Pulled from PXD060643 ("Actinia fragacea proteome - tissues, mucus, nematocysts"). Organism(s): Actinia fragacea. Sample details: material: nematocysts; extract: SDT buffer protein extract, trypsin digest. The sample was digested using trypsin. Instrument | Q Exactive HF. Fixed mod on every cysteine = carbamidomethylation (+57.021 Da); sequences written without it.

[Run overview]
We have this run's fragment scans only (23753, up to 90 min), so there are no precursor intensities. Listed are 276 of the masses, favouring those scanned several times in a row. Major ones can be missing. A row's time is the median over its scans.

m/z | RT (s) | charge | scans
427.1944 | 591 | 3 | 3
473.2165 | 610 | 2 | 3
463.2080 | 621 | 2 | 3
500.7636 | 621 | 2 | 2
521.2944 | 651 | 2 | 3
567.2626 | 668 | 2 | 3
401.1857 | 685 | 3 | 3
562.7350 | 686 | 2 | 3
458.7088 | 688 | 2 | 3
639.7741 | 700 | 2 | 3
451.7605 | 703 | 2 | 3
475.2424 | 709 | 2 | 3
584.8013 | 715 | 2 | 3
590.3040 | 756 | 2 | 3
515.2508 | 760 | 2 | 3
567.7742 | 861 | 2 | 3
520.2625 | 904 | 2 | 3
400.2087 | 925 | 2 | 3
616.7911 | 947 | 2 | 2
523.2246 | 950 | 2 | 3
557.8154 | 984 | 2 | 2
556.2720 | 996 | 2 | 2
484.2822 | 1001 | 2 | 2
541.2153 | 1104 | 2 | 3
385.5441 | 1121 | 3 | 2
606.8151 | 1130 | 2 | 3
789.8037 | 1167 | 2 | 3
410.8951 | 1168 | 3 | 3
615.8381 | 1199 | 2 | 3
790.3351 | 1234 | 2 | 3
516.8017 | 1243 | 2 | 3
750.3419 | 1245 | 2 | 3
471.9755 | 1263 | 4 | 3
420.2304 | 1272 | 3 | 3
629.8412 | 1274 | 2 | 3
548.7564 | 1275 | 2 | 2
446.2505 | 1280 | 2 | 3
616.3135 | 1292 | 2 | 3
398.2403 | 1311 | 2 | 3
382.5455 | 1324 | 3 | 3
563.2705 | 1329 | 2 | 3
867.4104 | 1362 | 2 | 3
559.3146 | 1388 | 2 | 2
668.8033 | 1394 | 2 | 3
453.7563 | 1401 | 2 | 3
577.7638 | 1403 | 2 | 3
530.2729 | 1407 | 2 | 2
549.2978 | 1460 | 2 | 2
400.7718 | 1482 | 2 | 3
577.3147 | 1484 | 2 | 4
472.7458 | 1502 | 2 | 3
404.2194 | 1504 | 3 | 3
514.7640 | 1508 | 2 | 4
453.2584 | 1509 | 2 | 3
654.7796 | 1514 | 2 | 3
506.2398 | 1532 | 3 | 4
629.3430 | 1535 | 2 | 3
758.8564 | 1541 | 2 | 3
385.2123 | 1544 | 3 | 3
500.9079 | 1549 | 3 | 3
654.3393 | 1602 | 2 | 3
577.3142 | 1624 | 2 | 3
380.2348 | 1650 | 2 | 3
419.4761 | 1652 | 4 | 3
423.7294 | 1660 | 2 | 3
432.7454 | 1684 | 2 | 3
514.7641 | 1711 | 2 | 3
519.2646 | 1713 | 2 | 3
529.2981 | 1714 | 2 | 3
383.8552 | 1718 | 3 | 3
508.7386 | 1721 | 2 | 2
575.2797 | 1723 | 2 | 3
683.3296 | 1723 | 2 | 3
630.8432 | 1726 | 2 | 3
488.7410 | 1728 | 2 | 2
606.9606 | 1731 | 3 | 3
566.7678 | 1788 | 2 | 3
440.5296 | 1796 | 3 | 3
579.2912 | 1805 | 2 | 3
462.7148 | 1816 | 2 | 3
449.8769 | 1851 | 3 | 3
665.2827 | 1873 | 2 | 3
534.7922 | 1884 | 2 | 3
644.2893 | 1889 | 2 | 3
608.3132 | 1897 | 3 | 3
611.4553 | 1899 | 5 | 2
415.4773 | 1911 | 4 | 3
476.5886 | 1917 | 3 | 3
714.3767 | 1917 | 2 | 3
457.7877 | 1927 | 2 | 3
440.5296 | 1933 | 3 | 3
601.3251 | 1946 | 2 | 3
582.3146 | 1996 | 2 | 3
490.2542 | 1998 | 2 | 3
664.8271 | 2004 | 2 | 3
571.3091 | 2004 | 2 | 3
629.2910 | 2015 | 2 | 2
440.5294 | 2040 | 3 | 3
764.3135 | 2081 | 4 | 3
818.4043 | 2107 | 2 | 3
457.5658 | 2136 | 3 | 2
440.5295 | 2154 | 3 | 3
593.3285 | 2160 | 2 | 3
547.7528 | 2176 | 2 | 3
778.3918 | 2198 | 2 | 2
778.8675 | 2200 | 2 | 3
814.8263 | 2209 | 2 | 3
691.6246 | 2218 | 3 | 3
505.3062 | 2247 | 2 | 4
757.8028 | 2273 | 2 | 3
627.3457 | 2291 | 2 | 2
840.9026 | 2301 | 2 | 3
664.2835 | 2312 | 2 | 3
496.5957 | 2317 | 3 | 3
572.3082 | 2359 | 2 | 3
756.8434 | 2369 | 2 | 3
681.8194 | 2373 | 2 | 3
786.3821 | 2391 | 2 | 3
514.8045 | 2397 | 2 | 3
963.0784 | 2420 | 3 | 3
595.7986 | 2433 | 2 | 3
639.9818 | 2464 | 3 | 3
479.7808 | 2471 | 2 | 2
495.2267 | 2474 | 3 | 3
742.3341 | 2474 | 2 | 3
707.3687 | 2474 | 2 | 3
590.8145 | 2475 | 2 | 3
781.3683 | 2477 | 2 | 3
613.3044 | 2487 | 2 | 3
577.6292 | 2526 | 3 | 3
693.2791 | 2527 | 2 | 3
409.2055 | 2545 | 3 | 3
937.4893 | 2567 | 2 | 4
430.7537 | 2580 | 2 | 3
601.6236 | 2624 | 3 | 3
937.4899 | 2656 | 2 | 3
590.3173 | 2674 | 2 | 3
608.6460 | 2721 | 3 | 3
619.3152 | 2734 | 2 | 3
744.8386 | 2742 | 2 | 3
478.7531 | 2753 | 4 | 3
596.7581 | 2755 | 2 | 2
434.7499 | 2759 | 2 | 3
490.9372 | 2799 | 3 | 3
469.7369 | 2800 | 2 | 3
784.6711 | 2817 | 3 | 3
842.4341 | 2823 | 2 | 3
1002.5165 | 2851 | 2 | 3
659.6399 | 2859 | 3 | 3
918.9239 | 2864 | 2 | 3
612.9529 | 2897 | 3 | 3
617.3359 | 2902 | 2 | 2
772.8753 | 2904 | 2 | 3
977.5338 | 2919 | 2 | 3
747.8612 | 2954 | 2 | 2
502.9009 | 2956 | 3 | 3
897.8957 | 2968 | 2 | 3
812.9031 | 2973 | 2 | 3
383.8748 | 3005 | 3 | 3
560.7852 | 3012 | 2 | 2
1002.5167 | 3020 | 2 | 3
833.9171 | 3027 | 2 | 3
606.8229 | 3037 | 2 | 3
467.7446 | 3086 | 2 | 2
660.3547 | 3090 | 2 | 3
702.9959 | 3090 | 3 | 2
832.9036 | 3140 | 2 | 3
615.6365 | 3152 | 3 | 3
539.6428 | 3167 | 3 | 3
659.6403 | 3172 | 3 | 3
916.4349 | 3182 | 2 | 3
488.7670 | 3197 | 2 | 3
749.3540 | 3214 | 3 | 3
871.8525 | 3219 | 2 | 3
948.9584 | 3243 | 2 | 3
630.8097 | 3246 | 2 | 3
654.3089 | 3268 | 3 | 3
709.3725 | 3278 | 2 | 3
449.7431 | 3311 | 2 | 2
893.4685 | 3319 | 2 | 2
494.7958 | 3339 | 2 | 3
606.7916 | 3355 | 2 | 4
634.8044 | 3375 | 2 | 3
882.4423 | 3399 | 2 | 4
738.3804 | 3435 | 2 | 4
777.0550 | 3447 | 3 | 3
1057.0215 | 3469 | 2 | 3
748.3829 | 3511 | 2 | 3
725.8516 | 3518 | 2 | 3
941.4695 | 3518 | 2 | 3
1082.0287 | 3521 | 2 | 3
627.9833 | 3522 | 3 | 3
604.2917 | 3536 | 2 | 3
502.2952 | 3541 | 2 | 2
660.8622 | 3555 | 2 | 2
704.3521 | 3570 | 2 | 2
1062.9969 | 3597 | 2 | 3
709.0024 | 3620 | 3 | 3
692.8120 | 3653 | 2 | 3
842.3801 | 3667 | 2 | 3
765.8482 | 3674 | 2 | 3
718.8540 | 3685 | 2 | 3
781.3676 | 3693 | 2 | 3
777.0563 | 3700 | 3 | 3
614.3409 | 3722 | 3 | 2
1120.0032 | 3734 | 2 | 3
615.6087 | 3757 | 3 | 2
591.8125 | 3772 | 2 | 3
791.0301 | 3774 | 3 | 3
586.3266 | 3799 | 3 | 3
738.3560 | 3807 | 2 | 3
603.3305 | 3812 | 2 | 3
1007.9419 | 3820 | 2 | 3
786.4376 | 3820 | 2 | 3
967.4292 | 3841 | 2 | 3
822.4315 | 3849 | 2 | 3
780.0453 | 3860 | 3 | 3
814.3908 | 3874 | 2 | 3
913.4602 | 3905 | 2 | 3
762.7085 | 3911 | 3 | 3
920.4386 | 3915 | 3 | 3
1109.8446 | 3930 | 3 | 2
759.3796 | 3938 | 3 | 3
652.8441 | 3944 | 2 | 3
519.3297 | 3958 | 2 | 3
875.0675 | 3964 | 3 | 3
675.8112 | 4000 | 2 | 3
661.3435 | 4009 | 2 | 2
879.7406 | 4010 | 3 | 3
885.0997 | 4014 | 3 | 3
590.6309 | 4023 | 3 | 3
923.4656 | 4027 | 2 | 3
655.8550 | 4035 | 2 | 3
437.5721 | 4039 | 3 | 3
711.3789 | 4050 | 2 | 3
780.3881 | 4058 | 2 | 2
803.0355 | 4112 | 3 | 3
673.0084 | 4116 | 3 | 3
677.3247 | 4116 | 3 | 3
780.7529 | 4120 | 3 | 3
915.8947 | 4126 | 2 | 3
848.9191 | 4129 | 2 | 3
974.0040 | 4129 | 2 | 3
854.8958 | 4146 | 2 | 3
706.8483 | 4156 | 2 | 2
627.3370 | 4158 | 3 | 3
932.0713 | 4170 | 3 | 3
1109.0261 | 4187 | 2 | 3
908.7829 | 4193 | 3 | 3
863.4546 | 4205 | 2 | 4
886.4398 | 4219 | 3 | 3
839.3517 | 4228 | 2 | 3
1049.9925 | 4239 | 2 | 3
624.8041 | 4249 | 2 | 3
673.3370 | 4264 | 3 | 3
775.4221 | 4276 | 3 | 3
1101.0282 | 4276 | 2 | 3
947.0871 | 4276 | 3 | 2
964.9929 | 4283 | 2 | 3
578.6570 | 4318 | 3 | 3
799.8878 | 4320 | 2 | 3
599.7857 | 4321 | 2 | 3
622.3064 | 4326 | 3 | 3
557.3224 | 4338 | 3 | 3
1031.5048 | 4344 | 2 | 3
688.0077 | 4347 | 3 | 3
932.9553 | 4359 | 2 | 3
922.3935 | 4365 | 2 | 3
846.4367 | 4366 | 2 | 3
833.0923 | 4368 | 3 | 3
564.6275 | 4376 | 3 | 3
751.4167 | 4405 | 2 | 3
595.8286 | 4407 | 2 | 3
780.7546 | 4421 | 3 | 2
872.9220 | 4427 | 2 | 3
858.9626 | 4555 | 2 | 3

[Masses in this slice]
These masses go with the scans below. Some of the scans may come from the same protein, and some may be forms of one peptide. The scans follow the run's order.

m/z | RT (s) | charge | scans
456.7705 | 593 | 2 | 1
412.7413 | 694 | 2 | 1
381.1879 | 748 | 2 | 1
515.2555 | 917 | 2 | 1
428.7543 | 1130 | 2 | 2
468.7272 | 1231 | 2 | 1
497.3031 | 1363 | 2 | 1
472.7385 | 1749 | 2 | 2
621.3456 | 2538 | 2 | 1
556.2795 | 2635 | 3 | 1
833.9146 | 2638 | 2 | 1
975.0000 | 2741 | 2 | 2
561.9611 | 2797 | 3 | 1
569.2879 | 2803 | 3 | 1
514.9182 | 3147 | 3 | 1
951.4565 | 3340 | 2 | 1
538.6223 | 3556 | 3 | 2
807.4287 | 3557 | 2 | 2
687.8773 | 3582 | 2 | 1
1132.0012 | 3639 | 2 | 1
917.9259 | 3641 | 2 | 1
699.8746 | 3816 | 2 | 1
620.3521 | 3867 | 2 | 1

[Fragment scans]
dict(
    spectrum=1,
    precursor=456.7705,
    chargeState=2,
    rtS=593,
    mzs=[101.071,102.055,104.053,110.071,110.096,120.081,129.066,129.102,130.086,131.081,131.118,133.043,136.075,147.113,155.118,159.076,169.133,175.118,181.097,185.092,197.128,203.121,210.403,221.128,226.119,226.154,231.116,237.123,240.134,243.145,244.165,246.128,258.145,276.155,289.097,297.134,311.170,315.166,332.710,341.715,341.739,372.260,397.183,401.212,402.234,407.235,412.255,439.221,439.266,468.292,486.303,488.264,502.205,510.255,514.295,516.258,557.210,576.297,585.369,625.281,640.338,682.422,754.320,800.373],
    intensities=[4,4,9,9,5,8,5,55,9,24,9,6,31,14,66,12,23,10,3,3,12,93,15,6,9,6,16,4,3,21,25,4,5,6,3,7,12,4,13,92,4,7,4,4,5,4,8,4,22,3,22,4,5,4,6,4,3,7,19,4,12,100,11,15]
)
Rank 1: VMPVNKPK
Confidence in the match: 99%
Next best: none close
Source protein: 60S ribosomal protein L32 (LOC116296352, A0A6P8HXZ4, Actinia tenebrosa)
Peak labels:
147.113 y1
244.165 y2
372.260 y3
486.303 y4
585.369 y5
682.422 y6
341.715 y6^2
407.235 y7^2
231.116 b2
129.102 y1-H2O
130.086 y1-NH3
226.154 y2-H2O
468.292 y4-H2O
203.121 a2
169.133 PV-CO internal
197.128 PV internal
243.145 NK internal
311.170 PVN internal
439.266 PVNK internal
104.053 imm M

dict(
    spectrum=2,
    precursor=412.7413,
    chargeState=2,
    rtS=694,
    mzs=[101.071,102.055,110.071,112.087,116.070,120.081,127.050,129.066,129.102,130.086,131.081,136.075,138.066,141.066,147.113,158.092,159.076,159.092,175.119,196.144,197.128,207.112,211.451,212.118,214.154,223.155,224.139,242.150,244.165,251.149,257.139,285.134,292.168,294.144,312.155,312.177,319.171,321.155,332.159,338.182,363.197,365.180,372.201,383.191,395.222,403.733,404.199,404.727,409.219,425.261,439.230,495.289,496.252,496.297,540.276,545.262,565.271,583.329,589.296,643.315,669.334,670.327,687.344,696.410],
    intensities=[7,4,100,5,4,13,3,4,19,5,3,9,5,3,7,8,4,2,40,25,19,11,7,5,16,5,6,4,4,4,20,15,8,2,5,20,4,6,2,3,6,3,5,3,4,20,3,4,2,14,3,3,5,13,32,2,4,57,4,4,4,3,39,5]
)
Rank 1: QLSAIHR
Confidence in the match: 99%
Next best: none close
Source protein: Ribosomal protein L15 (LOC116306391, A0A6P8J417, Actinia tenebrosa)
Peak labels:
175.119 y1
312.177 y2
425.261 y3
496.297 y4
583.329 y5
292.168 y5^2
696.410 y6
242.150 b2
158.092 y1-NH3
224.139 b2-H2O
312.155 b3-NH3
383.191 b4-NH3
495.289 b5-H2O
101.071 a1
214.154 a2
403.733 precursor-H2O^2
131.081 SA-CO internal
141.066 SA-H2O internal
159.076 SA internal
223.155 IH-CO internal
251.149 IH internal
409.219 SAIH internal
110.071 imm H
112.087 imm R-NH3

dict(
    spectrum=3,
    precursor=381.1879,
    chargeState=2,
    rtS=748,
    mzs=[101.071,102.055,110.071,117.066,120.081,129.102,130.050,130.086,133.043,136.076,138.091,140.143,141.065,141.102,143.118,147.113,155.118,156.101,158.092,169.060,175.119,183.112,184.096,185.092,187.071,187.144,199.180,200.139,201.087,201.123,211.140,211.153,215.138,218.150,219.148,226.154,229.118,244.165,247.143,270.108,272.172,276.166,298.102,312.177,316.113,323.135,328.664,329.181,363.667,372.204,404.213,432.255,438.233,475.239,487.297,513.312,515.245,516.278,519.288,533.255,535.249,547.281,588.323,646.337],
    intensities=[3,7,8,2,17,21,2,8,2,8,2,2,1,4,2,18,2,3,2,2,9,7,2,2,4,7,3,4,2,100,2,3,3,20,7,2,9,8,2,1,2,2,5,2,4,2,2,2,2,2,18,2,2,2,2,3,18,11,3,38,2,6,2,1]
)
Rank 1: DLEGEAK
Confidence in the match: 99%
Next best: none close
Source protein: Myosin heavy chain, striated muscle-like isoform X1 (LOC116299520, A0A6P8IE54, Actinia tenebrosa)
Peak labels:
147.113 y1
218.150 y2
404.213 y4
533.255 y5
646.337 y6
229.118 b2
129.102 y1-H2O
130.086 y1-NH3
200.139 y2-H2O
329.181 y3-H2O
515.245 y5-H2O
201.123 a2
169.060 EG-H2O internal
187.071 EG internal
201.087 EA internal
298.102 EGE-H2O internal
316.113 EGE internal
102.055 imm E

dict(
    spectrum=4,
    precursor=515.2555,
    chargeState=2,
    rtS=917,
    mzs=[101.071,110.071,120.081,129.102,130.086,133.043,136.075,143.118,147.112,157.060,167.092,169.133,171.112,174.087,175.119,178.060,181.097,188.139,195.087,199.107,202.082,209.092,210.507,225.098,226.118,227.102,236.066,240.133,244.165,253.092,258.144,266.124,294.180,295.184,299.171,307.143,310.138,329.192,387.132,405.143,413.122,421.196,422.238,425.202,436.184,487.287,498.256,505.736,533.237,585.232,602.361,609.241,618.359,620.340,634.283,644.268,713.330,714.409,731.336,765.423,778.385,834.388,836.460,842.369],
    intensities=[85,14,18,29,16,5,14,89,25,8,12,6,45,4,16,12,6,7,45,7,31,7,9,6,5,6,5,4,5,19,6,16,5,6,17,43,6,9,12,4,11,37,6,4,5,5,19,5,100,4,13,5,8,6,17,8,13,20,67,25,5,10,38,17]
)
Rank 1: GIQPTPECK
Confidence in the match: 99%
Next best: none close
Source protein: Cathepsin B-like (LOC116293307, A0A6P8HVF3, Actinia tenebrosa)
Peak labels:
147.112 y1
307.143 y2
436.184 y3
533.237 y4
634.283 y5
731.336 y6
171.112 b2
299.171 b3
129.102 y1-H2O
130.086 y1-NH3
713.330 y6-H2O
842.369 y7-NH3
421.196 y7-H2O^2
143.118 a2
181.097 PT-H2O internal
199.107 PT internal
209.092 PE-H2O internal
226.118 QP internal
227.102 PE internal
387.132 PEC internal
425.202 PTPE internal
585.232 PTPEC internal
101.071 imm Q
133.043 imm C(cam)

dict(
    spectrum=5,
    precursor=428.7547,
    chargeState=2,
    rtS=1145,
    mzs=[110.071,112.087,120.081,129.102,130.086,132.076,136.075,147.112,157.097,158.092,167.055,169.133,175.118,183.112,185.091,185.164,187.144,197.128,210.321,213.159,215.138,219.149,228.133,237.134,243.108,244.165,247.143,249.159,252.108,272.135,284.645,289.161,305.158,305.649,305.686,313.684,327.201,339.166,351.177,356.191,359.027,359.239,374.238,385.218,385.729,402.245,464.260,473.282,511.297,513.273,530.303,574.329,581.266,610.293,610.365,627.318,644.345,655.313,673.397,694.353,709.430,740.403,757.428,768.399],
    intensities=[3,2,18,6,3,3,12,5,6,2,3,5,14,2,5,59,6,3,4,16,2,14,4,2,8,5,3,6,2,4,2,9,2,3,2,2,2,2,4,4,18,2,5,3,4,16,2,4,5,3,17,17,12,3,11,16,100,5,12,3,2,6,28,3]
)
Rank 1: FVVHNLK
Confidence in the match: 90%
Next best: none close
Source protein: 60S ribosomal protein L32 (LOC116296352, A0A6P8HXZ4, Actinia tenebrosa)
Peak labels:
147.112 y1
374.238 y3
511.297 y4
610.365 y5
305.686 y5^2
709.430 y6
247.143 b2
129.102 y1-H2O
130.086 y1-NH3
219.149 a2
110.071 imm H
120.081 imm F

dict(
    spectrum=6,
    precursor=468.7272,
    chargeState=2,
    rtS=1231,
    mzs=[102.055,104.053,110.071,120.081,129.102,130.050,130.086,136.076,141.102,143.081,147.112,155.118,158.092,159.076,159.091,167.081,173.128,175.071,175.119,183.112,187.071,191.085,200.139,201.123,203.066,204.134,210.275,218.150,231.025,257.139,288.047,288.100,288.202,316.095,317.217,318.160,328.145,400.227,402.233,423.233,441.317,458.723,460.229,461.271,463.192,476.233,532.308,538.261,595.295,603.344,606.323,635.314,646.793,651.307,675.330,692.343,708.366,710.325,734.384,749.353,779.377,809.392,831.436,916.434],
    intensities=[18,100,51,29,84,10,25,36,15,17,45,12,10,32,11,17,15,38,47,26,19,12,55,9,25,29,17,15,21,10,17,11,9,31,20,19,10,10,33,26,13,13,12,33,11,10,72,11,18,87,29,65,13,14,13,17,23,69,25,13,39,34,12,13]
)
Rank 1: DSMAAGSLGK
Confidence in the match: 99%
Next best: none close
Source protein: Kelch domain-containing protein 8A-like isoform X1 (LOC116306075, A0A6P8IXW4, Actinia tenebrosa)
Peak labels:
147.112 y1
204.134 y2
317.217 y3
461.271 y5
532.308 y6
603.344 y7
734.384 y8
203.066 b2
129.102 y1-H2O
130.086 y1-NH3
316.095 b3-H2O
175.071 a2
104.053 imm M

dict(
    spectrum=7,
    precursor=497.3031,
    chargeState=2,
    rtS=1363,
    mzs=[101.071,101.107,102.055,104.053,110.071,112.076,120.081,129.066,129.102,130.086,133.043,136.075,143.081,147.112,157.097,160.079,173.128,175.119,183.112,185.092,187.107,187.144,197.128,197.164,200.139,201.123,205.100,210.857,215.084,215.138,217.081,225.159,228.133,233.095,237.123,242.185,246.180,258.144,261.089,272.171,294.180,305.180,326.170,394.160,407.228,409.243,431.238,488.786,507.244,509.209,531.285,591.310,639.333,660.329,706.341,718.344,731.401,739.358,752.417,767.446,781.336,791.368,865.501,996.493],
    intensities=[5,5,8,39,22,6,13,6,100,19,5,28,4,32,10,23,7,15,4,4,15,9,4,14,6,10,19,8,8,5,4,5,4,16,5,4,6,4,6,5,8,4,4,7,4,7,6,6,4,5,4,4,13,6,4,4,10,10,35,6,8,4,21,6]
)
Rank 1: KIITEYVK
Confidence in the match: 99%
Next best: none close
Source protein: Heterogeneous nuclear ribonucleoprotein U-like protein 1 (LOC116303734, A0A6P8IS67, Actinia tenebrosa)
Peak labels:
147.112 y1
246.180 y2
409.243 y3
639.333 y5
752.417 y6
865.501 y7
242.185 b2
129.102 y1-H2O
130.086 y1-NH3
225.159 b2-NH3
731.401 b6-NH3
101.107 a1
488.786 precursor-NH3^2
394.160 TEY internal
507.244 ITEY internal
102.055 imm E
136.075 imm Y

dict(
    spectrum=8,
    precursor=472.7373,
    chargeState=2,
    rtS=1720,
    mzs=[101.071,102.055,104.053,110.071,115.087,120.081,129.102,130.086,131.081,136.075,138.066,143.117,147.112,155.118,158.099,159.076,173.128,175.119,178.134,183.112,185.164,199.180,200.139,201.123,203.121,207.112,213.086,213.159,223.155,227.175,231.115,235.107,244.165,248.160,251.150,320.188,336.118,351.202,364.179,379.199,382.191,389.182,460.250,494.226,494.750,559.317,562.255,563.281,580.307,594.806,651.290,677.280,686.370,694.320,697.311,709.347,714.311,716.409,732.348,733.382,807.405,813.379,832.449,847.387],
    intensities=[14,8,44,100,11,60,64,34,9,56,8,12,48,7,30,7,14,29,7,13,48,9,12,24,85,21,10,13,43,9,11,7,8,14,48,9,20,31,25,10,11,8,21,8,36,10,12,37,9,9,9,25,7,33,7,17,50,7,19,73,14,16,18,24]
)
Rank 1: HLMPDGFK
Confidence in the match: 99%
Next best: none close
Source protein: 60S ribosomal protein L32 (LOC116296352, A0A6P8HXZ4, Actinia tenebrosa)
Peak labels:
147.112 y1
351.202 y3
563.281 y5
694.320 y6
807.405 y7
251.150 b2
382.191 b3
651.290 b6
129.102 y1-H2O
130.086 y1-NH3
364.179 b3-H2O
223.155 a2
104.053 imm M
110.071 imm H
120.081 imm F

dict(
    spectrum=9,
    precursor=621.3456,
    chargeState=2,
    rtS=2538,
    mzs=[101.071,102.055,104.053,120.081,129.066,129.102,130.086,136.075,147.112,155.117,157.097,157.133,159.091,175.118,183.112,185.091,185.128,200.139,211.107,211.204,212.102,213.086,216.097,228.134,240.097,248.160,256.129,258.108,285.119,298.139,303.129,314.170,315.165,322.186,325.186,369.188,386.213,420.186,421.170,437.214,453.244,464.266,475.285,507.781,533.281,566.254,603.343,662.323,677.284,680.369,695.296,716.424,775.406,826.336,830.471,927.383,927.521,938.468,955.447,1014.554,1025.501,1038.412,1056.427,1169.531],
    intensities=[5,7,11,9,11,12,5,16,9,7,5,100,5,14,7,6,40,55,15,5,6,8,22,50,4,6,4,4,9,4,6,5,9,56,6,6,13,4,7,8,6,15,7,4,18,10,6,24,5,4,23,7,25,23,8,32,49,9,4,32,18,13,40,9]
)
Rank 1: NLSPNLQNLTK
Confidence in the match: 99%
Next best: none close
Source protein: AP-3 complex subunit sigma-1-like (LOC116293441, A0A6P8HVQ7, Actinia tenebrosa)
Peak labels:
147.112 y1
248.160 y2
475.285 y4
603.343 y5
716.424 y6
830.471 y7
927.521 y8
464.266 y8^2
1014.554 y9
507.781 y9^2
228.134 b2
315.165 b3
129.102 y1-H2O
130.086 y1-NH3
211.107 b2-NH3
298.139 b3-NH3
200.139 a2
325.186 PNL internal
453.244 PNLQ internal
680.369 PNLQNL internal
101.071 imm Q
Likely interfering peptide: AIETMEEDFR, 2+, precursor 620.78. Ions: y1 175.118, b2 185.128, b3 314.170, y2 322.186, y3 437.214, y4 566.254, y5 695.296, y6 826.336, y7 927.383, y8 1056.427

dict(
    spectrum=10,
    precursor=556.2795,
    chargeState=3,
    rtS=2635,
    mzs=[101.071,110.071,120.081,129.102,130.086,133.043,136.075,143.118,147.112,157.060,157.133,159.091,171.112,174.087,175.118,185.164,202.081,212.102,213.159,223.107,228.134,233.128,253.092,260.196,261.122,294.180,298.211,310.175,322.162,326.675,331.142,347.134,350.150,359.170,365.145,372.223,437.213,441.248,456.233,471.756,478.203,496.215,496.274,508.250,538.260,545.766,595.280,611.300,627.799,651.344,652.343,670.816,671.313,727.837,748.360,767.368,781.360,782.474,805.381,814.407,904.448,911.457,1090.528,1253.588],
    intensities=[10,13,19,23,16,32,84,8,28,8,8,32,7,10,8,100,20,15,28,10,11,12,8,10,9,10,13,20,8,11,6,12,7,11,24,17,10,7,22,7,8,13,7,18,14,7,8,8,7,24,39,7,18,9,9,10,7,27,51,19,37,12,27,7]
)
Rank 1: VLNSYWVGHDSVYK
Confidence in the match: 99%
Next best: none close
Source protein: Ribosomal protein L15 (LOC116306391, A0A6P8J417, Actinia tenebrosa)
Peak labels:
147.112 y1
310.175 y2
496.274 y4
611.300 y5
748.360 y6
805.381 y7
904.448 y8
1090.528 y9
545.766 y9^2
1253.588 y10
670.816 y11^2
727.837 y12^2
213.159 b2
129.102 y1-H2O
130.086 y1-NH3
185.164 a2
174.087 NS-CO internal
202.081 NS internal
228.134 LN internal
253.092 HD internal
347.134 NSY-H2O internal
350.150 YW internal
365.145 NSY internal
110.071 imm H
136.075 imm Y
159.091 imm W

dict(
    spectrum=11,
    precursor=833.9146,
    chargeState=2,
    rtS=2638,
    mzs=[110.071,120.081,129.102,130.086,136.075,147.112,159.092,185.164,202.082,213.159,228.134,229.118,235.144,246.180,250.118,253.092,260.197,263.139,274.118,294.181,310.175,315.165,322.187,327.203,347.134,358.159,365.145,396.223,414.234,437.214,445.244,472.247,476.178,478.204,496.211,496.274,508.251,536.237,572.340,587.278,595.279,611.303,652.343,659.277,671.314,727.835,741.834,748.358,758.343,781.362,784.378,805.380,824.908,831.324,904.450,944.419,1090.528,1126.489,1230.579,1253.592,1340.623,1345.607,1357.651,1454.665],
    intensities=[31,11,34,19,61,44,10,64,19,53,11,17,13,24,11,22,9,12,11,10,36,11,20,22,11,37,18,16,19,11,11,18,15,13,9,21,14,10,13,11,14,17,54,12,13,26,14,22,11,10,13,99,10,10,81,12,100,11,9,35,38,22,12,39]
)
The same neutral mass as scan 10, in a different charge state and at about the same time. Shared peaks include that scan's y4, y5, y6, y7, y8, y9, y10 and y12^2.
Rank 1: VLNSYWVGHDSVYK
Confidence in the match: 99%
Next best: none close
Source protein: Ribosomal protein L15 (LOC116306391, A0A6P8J417, Actinia tenebrosa)
Peak labels:
147.112 y1
310.175 y2
496.274 y4
611.303 y5
748.358 y6
805.380 y7
904.450 y8
1090.528 y9
1253.592 y10
1340.623 y11
1454.665 y12
727.835 y12^2
784.378 y13^2
213.159 b2
327.203 b3
414.234 b4
1357.651 b12
129.102 y1-H2O
130.086 y1-NH3
396.223 b4-H2O
185.164 a2
824.908 precursor-H2O^2
202.082 NS internal
228.134 LN internal
235.144 VY-CO internal
253.092 HD internal
263.139 VY internal
315.165 LNS internal
347.134 NSY-H2O internal
365.145 NSY internal
110.071 imm H
136.075 imm Y
159.092 imm W

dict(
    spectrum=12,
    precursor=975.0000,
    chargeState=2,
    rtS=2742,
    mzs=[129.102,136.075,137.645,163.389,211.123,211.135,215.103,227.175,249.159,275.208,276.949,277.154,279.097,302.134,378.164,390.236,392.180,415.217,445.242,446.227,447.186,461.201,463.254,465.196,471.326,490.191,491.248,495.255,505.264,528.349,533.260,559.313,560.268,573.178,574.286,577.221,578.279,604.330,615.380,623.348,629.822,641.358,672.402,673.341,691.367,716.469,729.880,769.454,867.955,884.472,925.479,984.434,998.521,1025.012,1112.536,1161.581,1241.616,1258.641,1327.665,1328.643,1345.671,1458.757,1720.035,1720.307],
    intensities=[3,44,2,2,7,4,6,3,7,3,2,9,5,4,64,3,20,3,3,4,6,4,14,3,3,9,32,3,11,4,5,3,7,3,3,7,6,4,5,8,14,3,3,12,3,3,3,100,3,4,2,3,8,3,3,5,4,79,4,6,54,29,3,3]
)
Rank 1: not identified

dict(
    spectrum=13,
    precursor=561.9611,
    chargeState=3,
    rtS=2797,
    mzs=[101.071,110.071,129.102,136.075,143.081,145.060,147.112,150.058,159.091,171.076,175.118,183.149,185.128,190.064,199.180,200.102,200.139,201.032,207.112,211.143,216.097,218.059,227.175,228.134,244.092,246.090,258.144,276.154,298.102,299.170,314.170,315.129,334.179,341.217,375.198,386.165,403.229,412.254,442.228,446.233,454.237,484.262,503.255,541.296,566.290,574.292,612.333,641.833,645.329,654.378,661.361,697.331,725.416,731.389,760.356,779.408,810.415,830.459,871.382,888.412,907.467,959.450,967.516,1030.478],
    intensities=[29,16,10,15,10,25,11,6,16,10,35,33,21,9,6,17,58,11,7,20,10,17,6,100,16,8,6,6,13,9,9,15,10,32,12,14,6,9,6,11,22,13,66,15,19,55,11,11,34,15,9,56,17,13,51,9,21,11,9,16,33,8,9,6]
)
Rank 1: VQAELLAAQDAAGAAER
Confidence in the match: 99%
Next best: none close
Source protein: Myosin heavy chain, striated muscle-like isoform X1 (LOC116299520, A0A6P8IE54, Actinia tenebrosa)
Peak labels:
175.118 y1
375.198 y3
446.233 y4
503.255 y5
574.292 y6
645.329 y7
760.356 y8
888.412 y9
959.450 y10
1030.478 y11
228.134 b2
299.170 b3
541.296 b5
654.378 b6
725.416 b7
871.382 y9-NH3
200.139 a2
143.081 AA internal
185.128 LA internal
199.180 LL-CO internal
200.102 QA internal
216.097 QD-CO internal
227.175 LL internal
244.092 QD internal
314.170 AEL internal
315.129 AQD internal
386.165 AAQD internal
442.228 QAEL internal
101.071 imm Q

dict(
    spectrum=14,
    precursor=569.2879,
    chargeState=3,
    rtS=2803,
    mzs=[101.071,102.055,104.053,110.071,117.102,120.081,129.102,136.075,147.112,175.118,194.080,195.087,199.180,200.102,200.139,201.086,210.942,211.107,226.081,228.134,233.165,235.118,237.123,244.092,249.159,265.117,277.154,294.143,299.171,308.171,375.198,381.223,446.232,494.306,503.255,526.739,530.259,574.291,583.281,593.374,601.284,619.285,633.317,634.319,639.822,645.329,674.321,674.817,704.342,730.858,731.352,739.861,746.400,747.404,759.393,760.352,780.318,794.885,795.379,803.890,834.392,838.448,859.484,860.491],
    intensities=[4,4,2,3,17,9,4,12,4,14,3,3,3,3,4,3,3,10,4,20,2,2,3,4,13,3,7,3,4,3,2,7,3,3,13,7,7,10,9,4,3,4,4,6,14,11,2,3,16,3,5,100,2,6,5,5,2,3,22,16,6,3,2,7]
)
Rank 1: none found

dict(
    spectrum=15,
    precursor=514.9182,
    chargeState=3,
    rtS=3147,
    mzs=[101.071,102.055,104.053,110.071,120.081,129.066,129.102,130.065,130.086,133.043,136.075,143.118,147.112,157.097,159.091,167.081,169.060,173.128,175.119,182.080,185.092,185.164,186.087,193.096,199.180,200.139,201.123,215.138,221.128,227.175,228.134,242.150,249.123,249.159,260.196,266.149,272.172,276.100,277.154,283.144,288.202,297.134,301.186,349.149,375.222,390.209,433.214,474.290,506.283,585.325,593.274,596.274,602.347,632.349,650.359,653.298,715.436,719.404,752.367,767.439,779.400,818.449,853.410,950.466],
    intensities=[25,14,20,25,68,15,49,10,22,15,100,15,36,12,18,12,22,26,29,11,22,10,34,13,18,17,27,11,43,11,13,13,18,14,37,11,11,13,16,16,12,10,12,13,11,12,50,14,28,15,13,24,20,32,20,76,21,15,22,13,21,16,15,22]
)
Rank 1: GQYLMPSIGYGSNR
Confidence in the match: 99%
Next best: none close
Source protein: 60S ribosomal protein L32 (LOC116296352, A0A6P8HXZ4, Actinia tenebrosa)
Peak labels:
175.119 y1
433.214 y4
596.274 y5
653.298 y6
853.410 y8
950.466 y9
186.087 b2
349.149 b3
593.274 b5
169.060 b2-NH3
101.071 imm Q
104.053 imm M
136.075 imm Y

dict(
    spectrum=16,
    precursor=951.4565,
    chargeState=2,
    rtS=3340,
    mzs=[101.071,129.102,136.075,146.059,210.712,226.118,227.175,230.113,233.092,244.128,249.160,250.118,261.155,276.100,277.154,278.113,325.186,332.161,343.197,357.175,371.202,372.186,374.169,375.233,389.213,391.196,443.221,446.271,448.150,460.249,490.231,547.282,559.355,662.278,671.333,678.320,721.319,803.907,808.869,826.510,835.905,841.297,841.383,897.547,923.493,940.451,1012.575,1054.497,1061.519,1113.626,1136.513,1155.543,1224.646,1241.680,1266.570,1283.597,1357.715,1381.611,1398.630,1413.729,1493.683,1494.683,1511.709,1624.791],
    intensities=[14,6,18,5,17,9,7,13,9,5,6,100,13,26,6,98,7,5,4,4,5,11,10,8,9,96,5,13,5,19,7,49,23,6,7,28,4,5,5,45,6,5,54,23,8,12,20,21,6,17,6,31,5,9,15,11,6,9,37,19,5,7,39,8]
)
Rank 1: NYILDQTNVYMSAQNK
Confidence in the match: 99%
Next best: none close
Source protein: Heterogeneous nuclear ribonucleoprotein U-like protein 1 (LOC116303734, A0A6P8IS67, Actinia tenebrosa)
Peak labels:
261.155 y2
389.213 y3
460.249 y4
547.282 y5
678.320 y6
841.383 y7
940.451 y8
1054.497 y9
1155.543 y10
1283.597 y11
1398.630 y12
1511.709 y13
1624.791 y14
278.113 b2
391.196 b3
1061.519 b9
129.102 y1-H2O
244.128 y2-NH3
371.202 y3-H2O
372.186 y3-NH3
443.221 y4-NH3
1266.570 y11-NH3
1381.611 y12-NH3
1494.683 y13-NH3
374.169 b3-NH3
250.118 a2
227.175 IL internal
230.113 QT internal
249.160 YI-CO internal
277.154 YI internal
357.175 LDQ internal
101.071 imm Q
136.075 imm Y

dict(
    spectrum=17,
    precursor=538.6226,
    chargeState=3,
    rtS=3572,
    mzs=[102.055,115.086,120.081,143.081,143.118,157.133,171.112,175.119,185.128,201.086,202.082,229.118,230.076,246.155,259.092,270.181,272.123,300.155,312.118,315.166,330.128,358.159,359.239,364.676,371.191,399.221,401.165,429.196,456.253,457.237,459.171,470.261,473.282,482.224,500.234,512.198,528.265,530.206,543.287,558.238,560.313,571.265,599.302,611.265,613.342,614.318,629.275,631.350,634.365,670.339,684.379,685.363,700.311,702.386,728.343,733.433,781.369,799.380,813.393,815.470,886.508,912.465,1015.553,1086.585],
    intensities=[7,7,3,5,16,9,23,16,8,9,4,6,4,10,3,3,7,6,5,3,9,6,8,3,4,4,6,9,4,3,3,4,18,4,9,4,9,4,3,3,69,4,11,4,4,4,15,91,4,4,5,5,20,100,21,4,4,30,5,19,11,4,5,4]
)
Rank 1: VAVEEAEALAASNLAR
Confidence in the match: 99%
Next best: none close
Source protein: Myosin heavy chain, striated muscle-like isoform X1 (LOC116299520, A0A6P8IE54, Actinia tenebrosa)
Peak labels:
175.119 y1
246.155 y2
359.239 y3
473.282 y4
560.313 y5
631.350 y6
702.386 y7
815.470 y8
886.508 y9
1015.553 y10
1086.585 y11
171.112 b2
270.181 b3
399.221 b4
528.265 b5
599.302 b6
728.343 b7
799.380 b8
912.465 b9
456.253 y4-NH3
543.287 y5-NH3
613.342 y6-H2O
614.318 y6-NH3
684.379 y7-H2O
685.363 y7-NH3
781.369 b8-H2O
143.118 a2
115.086 AA-CO internal
143.081 AA internal
157.133 AL-CO internal
185.128 AL internal
201.086 EA internal
202.082 SN internal
229.118 VE internal
259.092 EE internal
272.123 AEA internal
300.155 AVE internal
312.118 EEA-H2O internal
315.166 SNL internal
330.128 EEA internal
358.159 VEE internal
401.165 EAEA internal
429.196 AVEE internal
459.171 EEAE internal
102.055 imm E

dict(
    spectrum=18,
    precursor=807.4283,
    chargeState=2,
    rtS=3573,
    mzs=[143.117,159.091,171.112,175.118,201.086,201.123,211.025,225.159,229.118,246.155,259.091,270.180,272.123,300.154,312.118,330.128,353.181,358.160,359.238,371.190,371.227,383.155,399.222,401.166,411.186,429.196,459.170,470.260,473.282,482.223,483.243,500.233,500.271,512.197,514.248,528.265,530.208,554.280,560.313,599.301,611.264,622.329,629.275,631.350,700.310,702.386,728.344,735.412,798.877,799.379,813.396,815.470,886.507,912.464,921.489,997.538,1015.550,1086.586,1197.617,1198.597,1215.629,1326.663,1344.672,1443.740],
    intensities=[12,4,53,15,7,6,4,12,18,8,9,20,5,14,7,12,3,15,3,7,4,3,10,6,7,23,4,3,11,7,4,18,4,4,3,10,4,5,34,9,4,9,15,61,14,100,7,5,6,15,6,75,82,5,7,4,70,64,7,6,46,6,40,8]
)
The same neutral mass as scan 17, in a different charge state and at about the same time. Shared peaks include that scan's y4, y5, y6, y7, y8, y9, y10 and y11.
Rank 1: VAVEEAEALAASNLAR
Confidence in the match: 99%
Next best: none close
Source protein: Myosin heavy chain, striated muscle-like isoform X1 (LOC116299520, A0A6P8IE54, Actinia tenebrosa)
Peak labels:
175.118 y1
246.155 y2
359.238 y3
473.282 y4
560.313 y5
631.350 y6
702.386 y7
815.470 y8
886.507 y9
1015.550 y10
1086.586 y11
1215.629 y12
1344.672 y13
1443.740 y14
171.112 b2
270.180 b3
399.222 b4
528.265 b5
599.301 b6
728.344 b7
799.379 b8
912.464 b9
997.538 y10-H2O
1197.617 y12-H2O
1198.597 y12-NH3
1326.663 y13-H2O
143.117 a2
371.227 a4
500.271 a5
201.086 EA internal
201.123 VE-CO internal
229.118 VE internal
259.091 EE internal
272.123 AEA internal
300.154 AVE internal
312.118 EEA-H2O internal
330.128 EEA internal
358.160 VEE internal
401.166 EAEA internal
429.196 AVEE internal
459.170 EEAE internal

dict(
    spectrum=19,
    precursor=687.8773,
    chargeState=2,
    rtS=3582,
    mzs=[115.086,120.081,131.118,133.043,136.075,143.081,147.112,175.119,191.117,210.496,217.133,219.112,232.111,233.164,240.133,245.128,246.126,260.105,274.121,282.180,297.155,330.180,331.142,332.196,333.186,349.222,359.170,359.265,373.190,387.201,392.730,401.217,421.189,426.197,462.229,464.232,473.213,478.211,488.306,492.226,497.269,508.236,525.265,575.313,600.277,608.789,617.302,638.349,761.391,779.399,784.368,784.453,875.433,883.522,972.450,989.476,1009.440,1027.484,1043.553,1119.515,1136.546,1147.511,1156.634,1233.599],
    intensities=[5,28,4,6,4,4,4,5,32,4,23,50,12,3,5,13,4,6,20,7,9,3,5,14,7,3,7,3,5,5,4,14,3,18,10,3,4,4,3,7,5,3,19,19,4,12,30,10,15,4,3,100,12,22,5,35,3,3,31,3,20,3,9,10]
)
Rank 1: unidentified

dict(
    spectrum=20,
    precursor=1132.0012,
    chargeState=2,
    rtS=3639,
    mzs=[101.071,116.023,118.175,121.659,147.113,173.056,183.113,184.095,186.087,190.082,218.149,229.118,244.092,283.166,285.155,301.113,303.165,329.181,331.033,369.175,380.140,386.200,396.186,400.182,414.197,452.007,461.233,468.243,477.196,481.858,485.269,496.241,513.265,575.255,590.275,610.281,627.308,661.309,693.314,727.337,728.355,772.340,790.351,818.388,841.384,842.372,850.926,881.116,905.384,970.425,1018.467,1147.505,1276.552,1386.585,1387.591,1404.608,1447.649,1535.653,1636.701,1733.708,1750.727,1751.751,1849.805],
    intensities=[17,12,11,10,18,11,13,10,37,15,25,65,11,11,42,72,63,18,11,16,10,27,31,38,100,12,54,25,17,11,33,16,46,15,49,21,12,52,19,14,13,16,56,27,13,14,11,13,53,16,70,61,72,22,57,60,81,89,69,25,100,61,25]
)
Rank 1: LDGQVNTMQEELDEAENEAK
Confidence in the match: 99%
Next best: none close
Source protein: Myosin heavy chain, striated muscle-like isoform X1 (LOC116299520, A0A6P8IE54, Actinia tenebrosa)
Peak labels:
147.113 y1
218.149 y2
461.233 y4
590.275 y5
661.309 y6
790.351 y7
905.384 y8
1018.467 y9
1147.505 y10
1276.552 y11
1404.608 y12
1535.653 y13
1636.701 y14
1750.727 y15
1849.805 y16
229.118 b2
414.197 b4
513.265 b5
627.308 b6
728.355 b7
329.181 y3-H2O
772.340 y7-H2O
1386.585 y12-H2O
1387.591 y12-NH3
1733.708 y15-NH3
396.186 b4-H2O
496.241 b5-NH3
610.281 b6-NH3
841.384 b8-H2O
842.372 b8-NH3
970.425 b9-NH3
386.200 a4
485.269 a5
173.056 DG internal
186.087 GQ internal
244.092 EN internal
285.155 GQV internal
301.113 DGQ internal
400.182 DGQV internal
101.071 imm Q

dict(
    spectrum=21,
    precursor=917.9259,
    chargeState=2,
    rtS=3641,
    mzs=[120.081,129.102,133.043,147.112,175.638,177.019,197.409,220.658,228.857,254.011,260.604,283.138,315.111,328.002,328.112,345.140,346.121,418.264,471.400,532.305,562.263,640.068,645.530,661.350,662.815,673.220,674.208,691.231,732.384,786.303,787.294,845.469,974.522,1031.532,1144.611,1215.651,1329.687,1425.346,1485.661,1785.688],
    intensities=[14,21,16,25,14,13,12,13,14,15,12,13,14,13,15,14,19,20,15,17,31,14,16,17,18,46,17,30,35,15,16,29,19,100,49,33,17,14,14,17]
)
Rank 1: EDTCNALGELAENTGIK
Confidence in the match: 99%
Next best: none close
Source protein: Importin-4-like isoform X1 (LOC116296419, A0A6P8I6G0, Actinia tenebrosa)
Peak labels:
147.112 y1
418.264 y4
532.305 y5
661.350 y6
732.384 y7
845.469 y8
1031.532 y10
1144.611 y11
1215.651 y12
1329.687 y13
346.121 b3
691.231 b6
129.102 y1-H2O
328.112 b3-H2O
673.220 b6-H2O
674.208 b6-NH3
786.303 b7-H2O
787.294 b7-NH3
345.140 ENT internal
133.043 imm C(cam)

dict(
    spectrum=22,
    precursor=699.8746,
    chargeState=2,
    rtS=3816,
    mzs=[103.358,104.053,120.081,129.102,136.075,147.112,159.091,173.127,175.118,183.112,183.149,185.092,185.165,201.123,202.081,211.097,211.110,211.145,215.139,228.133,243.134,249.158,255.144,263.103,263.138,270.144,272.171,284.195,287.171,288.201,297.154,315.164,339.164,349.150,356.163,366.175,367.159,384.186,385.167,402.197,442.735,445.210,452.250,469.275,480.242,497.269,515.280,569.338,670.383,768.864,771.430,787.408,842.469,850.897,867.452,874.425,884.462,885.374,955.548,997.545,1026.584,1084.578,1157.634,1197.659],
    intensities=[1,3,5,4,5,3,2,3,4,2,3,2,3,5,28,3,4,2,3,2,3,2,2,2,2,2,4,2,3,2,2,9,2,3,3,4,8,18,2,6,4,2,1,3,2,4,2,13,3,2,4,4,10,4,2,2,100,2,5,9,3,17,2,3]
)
Rank 1: SNLSLPSMPSLPR
Confidence in the match: 99%
Next best: none close
Source protein: AP-3 complex subunit sigma-1-like (LOC116293441, A0A6P8HVQ7, Actinia tenebrosa)
Peak labels:
175.118 y1
272.171 y2
569.338 y5
787.408 y7
884.462 y8
442.735 y8^2
997.545 y9
1084.578 y10
1197.659 y11
202.081 b2
315.164 b3
402.197 b4
515.280 b5
255.144 y2-NH3
297.154 b3-H2O
384.186 b4-H2O
385.167 b4-NH3
497.269 b5-H2O
287.171 a3
173.127 LS-CO internal
183.112 LS-H2O internal
183.149 LP-CO internal
185.092 PS internal
201.123 LS internal
211.145 LP internal
228.133 NL internal
104.053 imm M

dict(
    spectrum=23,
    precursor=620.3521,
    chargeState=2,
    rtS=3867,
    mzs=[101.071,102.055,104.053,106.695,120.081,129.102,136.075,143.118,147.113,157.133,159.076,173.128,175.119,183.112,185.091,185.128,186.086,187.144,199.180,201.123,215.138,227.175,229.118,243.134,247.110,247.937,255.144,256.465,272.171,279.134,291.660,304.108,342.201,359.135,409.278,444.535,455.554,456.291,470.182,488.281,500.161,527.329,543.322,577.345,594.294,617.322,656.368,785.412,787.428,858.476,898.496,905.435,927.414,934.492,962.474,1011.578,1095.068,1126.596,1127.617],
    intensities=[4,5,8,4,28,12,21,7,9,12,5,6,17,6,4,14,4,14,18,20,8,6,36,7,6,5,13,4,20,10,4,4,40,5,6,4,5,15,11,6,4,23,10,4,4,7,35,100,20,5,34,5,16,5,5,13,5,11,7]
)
Rank 1: LDLIEEAIAPR
Confidence in the match: 99%
Next best: none close
Source protein: Ras-related protein Rab-24-like (LOC116296143, A0A6P8HXA4, Actinia tenebrosa)
Peak labels:
175.119 y1
272.171 y2
456.291 y4
527.329 y5
656.368 y6
785.412 y7
898.496 y8
1011.578 y9
1126.596 y10
229.118 b2
342.201 b3
255.144 y2-NH3
201.123 a2
157.133 AI-CO internal
185.128 AI internal
199.180 LI-CO internal
215.138 IE-CO internal
227.175 LI internal
243.134 IE internal
102.055 imm E

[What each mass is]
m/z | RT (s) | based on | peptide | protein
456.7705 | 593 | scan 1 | VMPVNKPK | 60S ribosomal protein L32 (A0A6P8HXZ4)
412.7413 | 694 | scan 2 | QLSAIHR | Ribosomal protein L15 (A0A6P8J417)
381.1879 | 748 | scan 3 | DLEGEAK | Myosin heavy chain, striated muscle-like isoform X1 (A0A6P8IE54)
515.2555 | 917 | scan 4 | GIQPTPECK | Cathepsin B-like (A0A6P8HVF3)
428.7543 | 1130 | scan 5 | FVVHNLK | 60S ribosomal protein L32 (A0A6P8HXZ4)
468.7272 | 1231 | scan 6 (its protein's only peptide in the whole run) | DSMAAGSLGK | Kelch domain-containing protein 8A-like isoform X1 (A0A6P8IXW4) (rests on one peptide)
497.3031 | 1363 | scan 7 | KIITEYVK | Heterogeneous nuclear ribonucleoprotein U-like protein 1 (A0A6P8IS67)
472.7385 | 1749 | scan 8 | HLMPDGFK | 60S ribosomal protein L32 (A0A6P8HXZ4)
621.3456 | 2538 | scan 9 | NLSPNLQNLTK | AP-3 complex subunit sigma-1-like (A0A6P8HVQ7)
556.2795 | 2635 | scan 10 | VLNSYWVGHDSVYK | Ribosomal protein L15 (A0A6P8J417)
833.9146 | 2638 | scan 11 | VLNSYWVGHDSVYK | Ribosomal protein L15 (A0A6P8J417)
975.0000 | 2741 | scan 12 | unknown | -
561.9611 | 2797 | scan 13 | VQAELLAAQDAAGAAER | Myosin heavy chain, striated muscle-like isoform X1 (A0A6P8IE54)
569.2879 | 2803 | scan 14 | unknown | -
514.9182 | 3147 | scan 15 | GQYLMPSIGYGSNR | 60S ribosomal protein L32 (A0A6P8HXZ4)
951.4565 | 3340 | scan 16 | NYILDQTNVYMSAQNK | Heterogeneous nuclear ribonucleoprotein U-like protein 1 (A0A6P8IS67)
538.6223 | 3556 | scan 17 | VAVEEAEALAASNLAR | Myosin heavy chain, striated muscle-like isoform X1 (A0A6P8IE54)
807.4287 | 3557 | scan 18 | VAVEEAEALAASNLAR | Myosin heavy chain, striated muscle-like isoform X1 (A0A6P8IE54)
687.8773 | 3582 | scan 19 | unknown | -
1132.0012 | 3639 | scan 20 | LDGQVNTMQEELDEAENEAK | Myosin heavy chain, striated muscle-like isoform X1 (A0A6P8IE54)
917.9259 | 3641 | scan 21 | EDTCNALGELAENTGIK | Importin-4-like isoform X1 (A0A6P8I6G0)
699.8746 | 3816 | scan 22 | SNLSLPSMPSLPR | AP-3 complex subunit sigma-1-like (A0A6P8HVQ7)
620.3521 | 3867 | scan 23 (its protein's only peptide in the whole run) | LDLIEEAIAPR | Ras-related protein Rab-24-like (A0A6P8HXA4) (rests on one peptide)

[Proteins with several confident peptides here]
- Scans 1, 5, 8 and 15: 4 peptides of 60S ribosomal protein L32 (LOC116296352, A0A6P8HXZ4, Actinia tenebrosa). These scans cover residues 2-9, 49-62, 66-73 and 75-81 of its 83 residues.
- Scans 2, 10 and 11: 2 peptides of Ribosomal protein L15 (LOC116306391, A0A6P8J417, Actinia tenebrosa). These scans cover residues 64-70 and 147-160 of its 236 residues.
- Scans 3, 13, 17, 18 and 20: 4 peptides of Myosin heavy chain, striated muscle-like isoform X1 (LOC116299520, A0A6P8IE54, Actinia tenebrosa). These scans cover residues 1720-1739, 1755-1771, 1815-1821 and 1870-1885 of its 1948 residues.
- Scans 7 and 16: 2 peptides of Heterogeneous nuclear ribonucleoprotein U-like protein 1 (LOC116303734, A0A6P8IS67, Actinia tenebrosa). These scans cover residues 498-513 and 585-592 of its 842 residues.
- Scans 9 and 22: 2 peptides of AP-3 complex subunit sigma-1-like (LOC116293441, A0A6P8HVQ7, Actinia tenebrosa). These scans cover residues 167-190 of its 202 residues.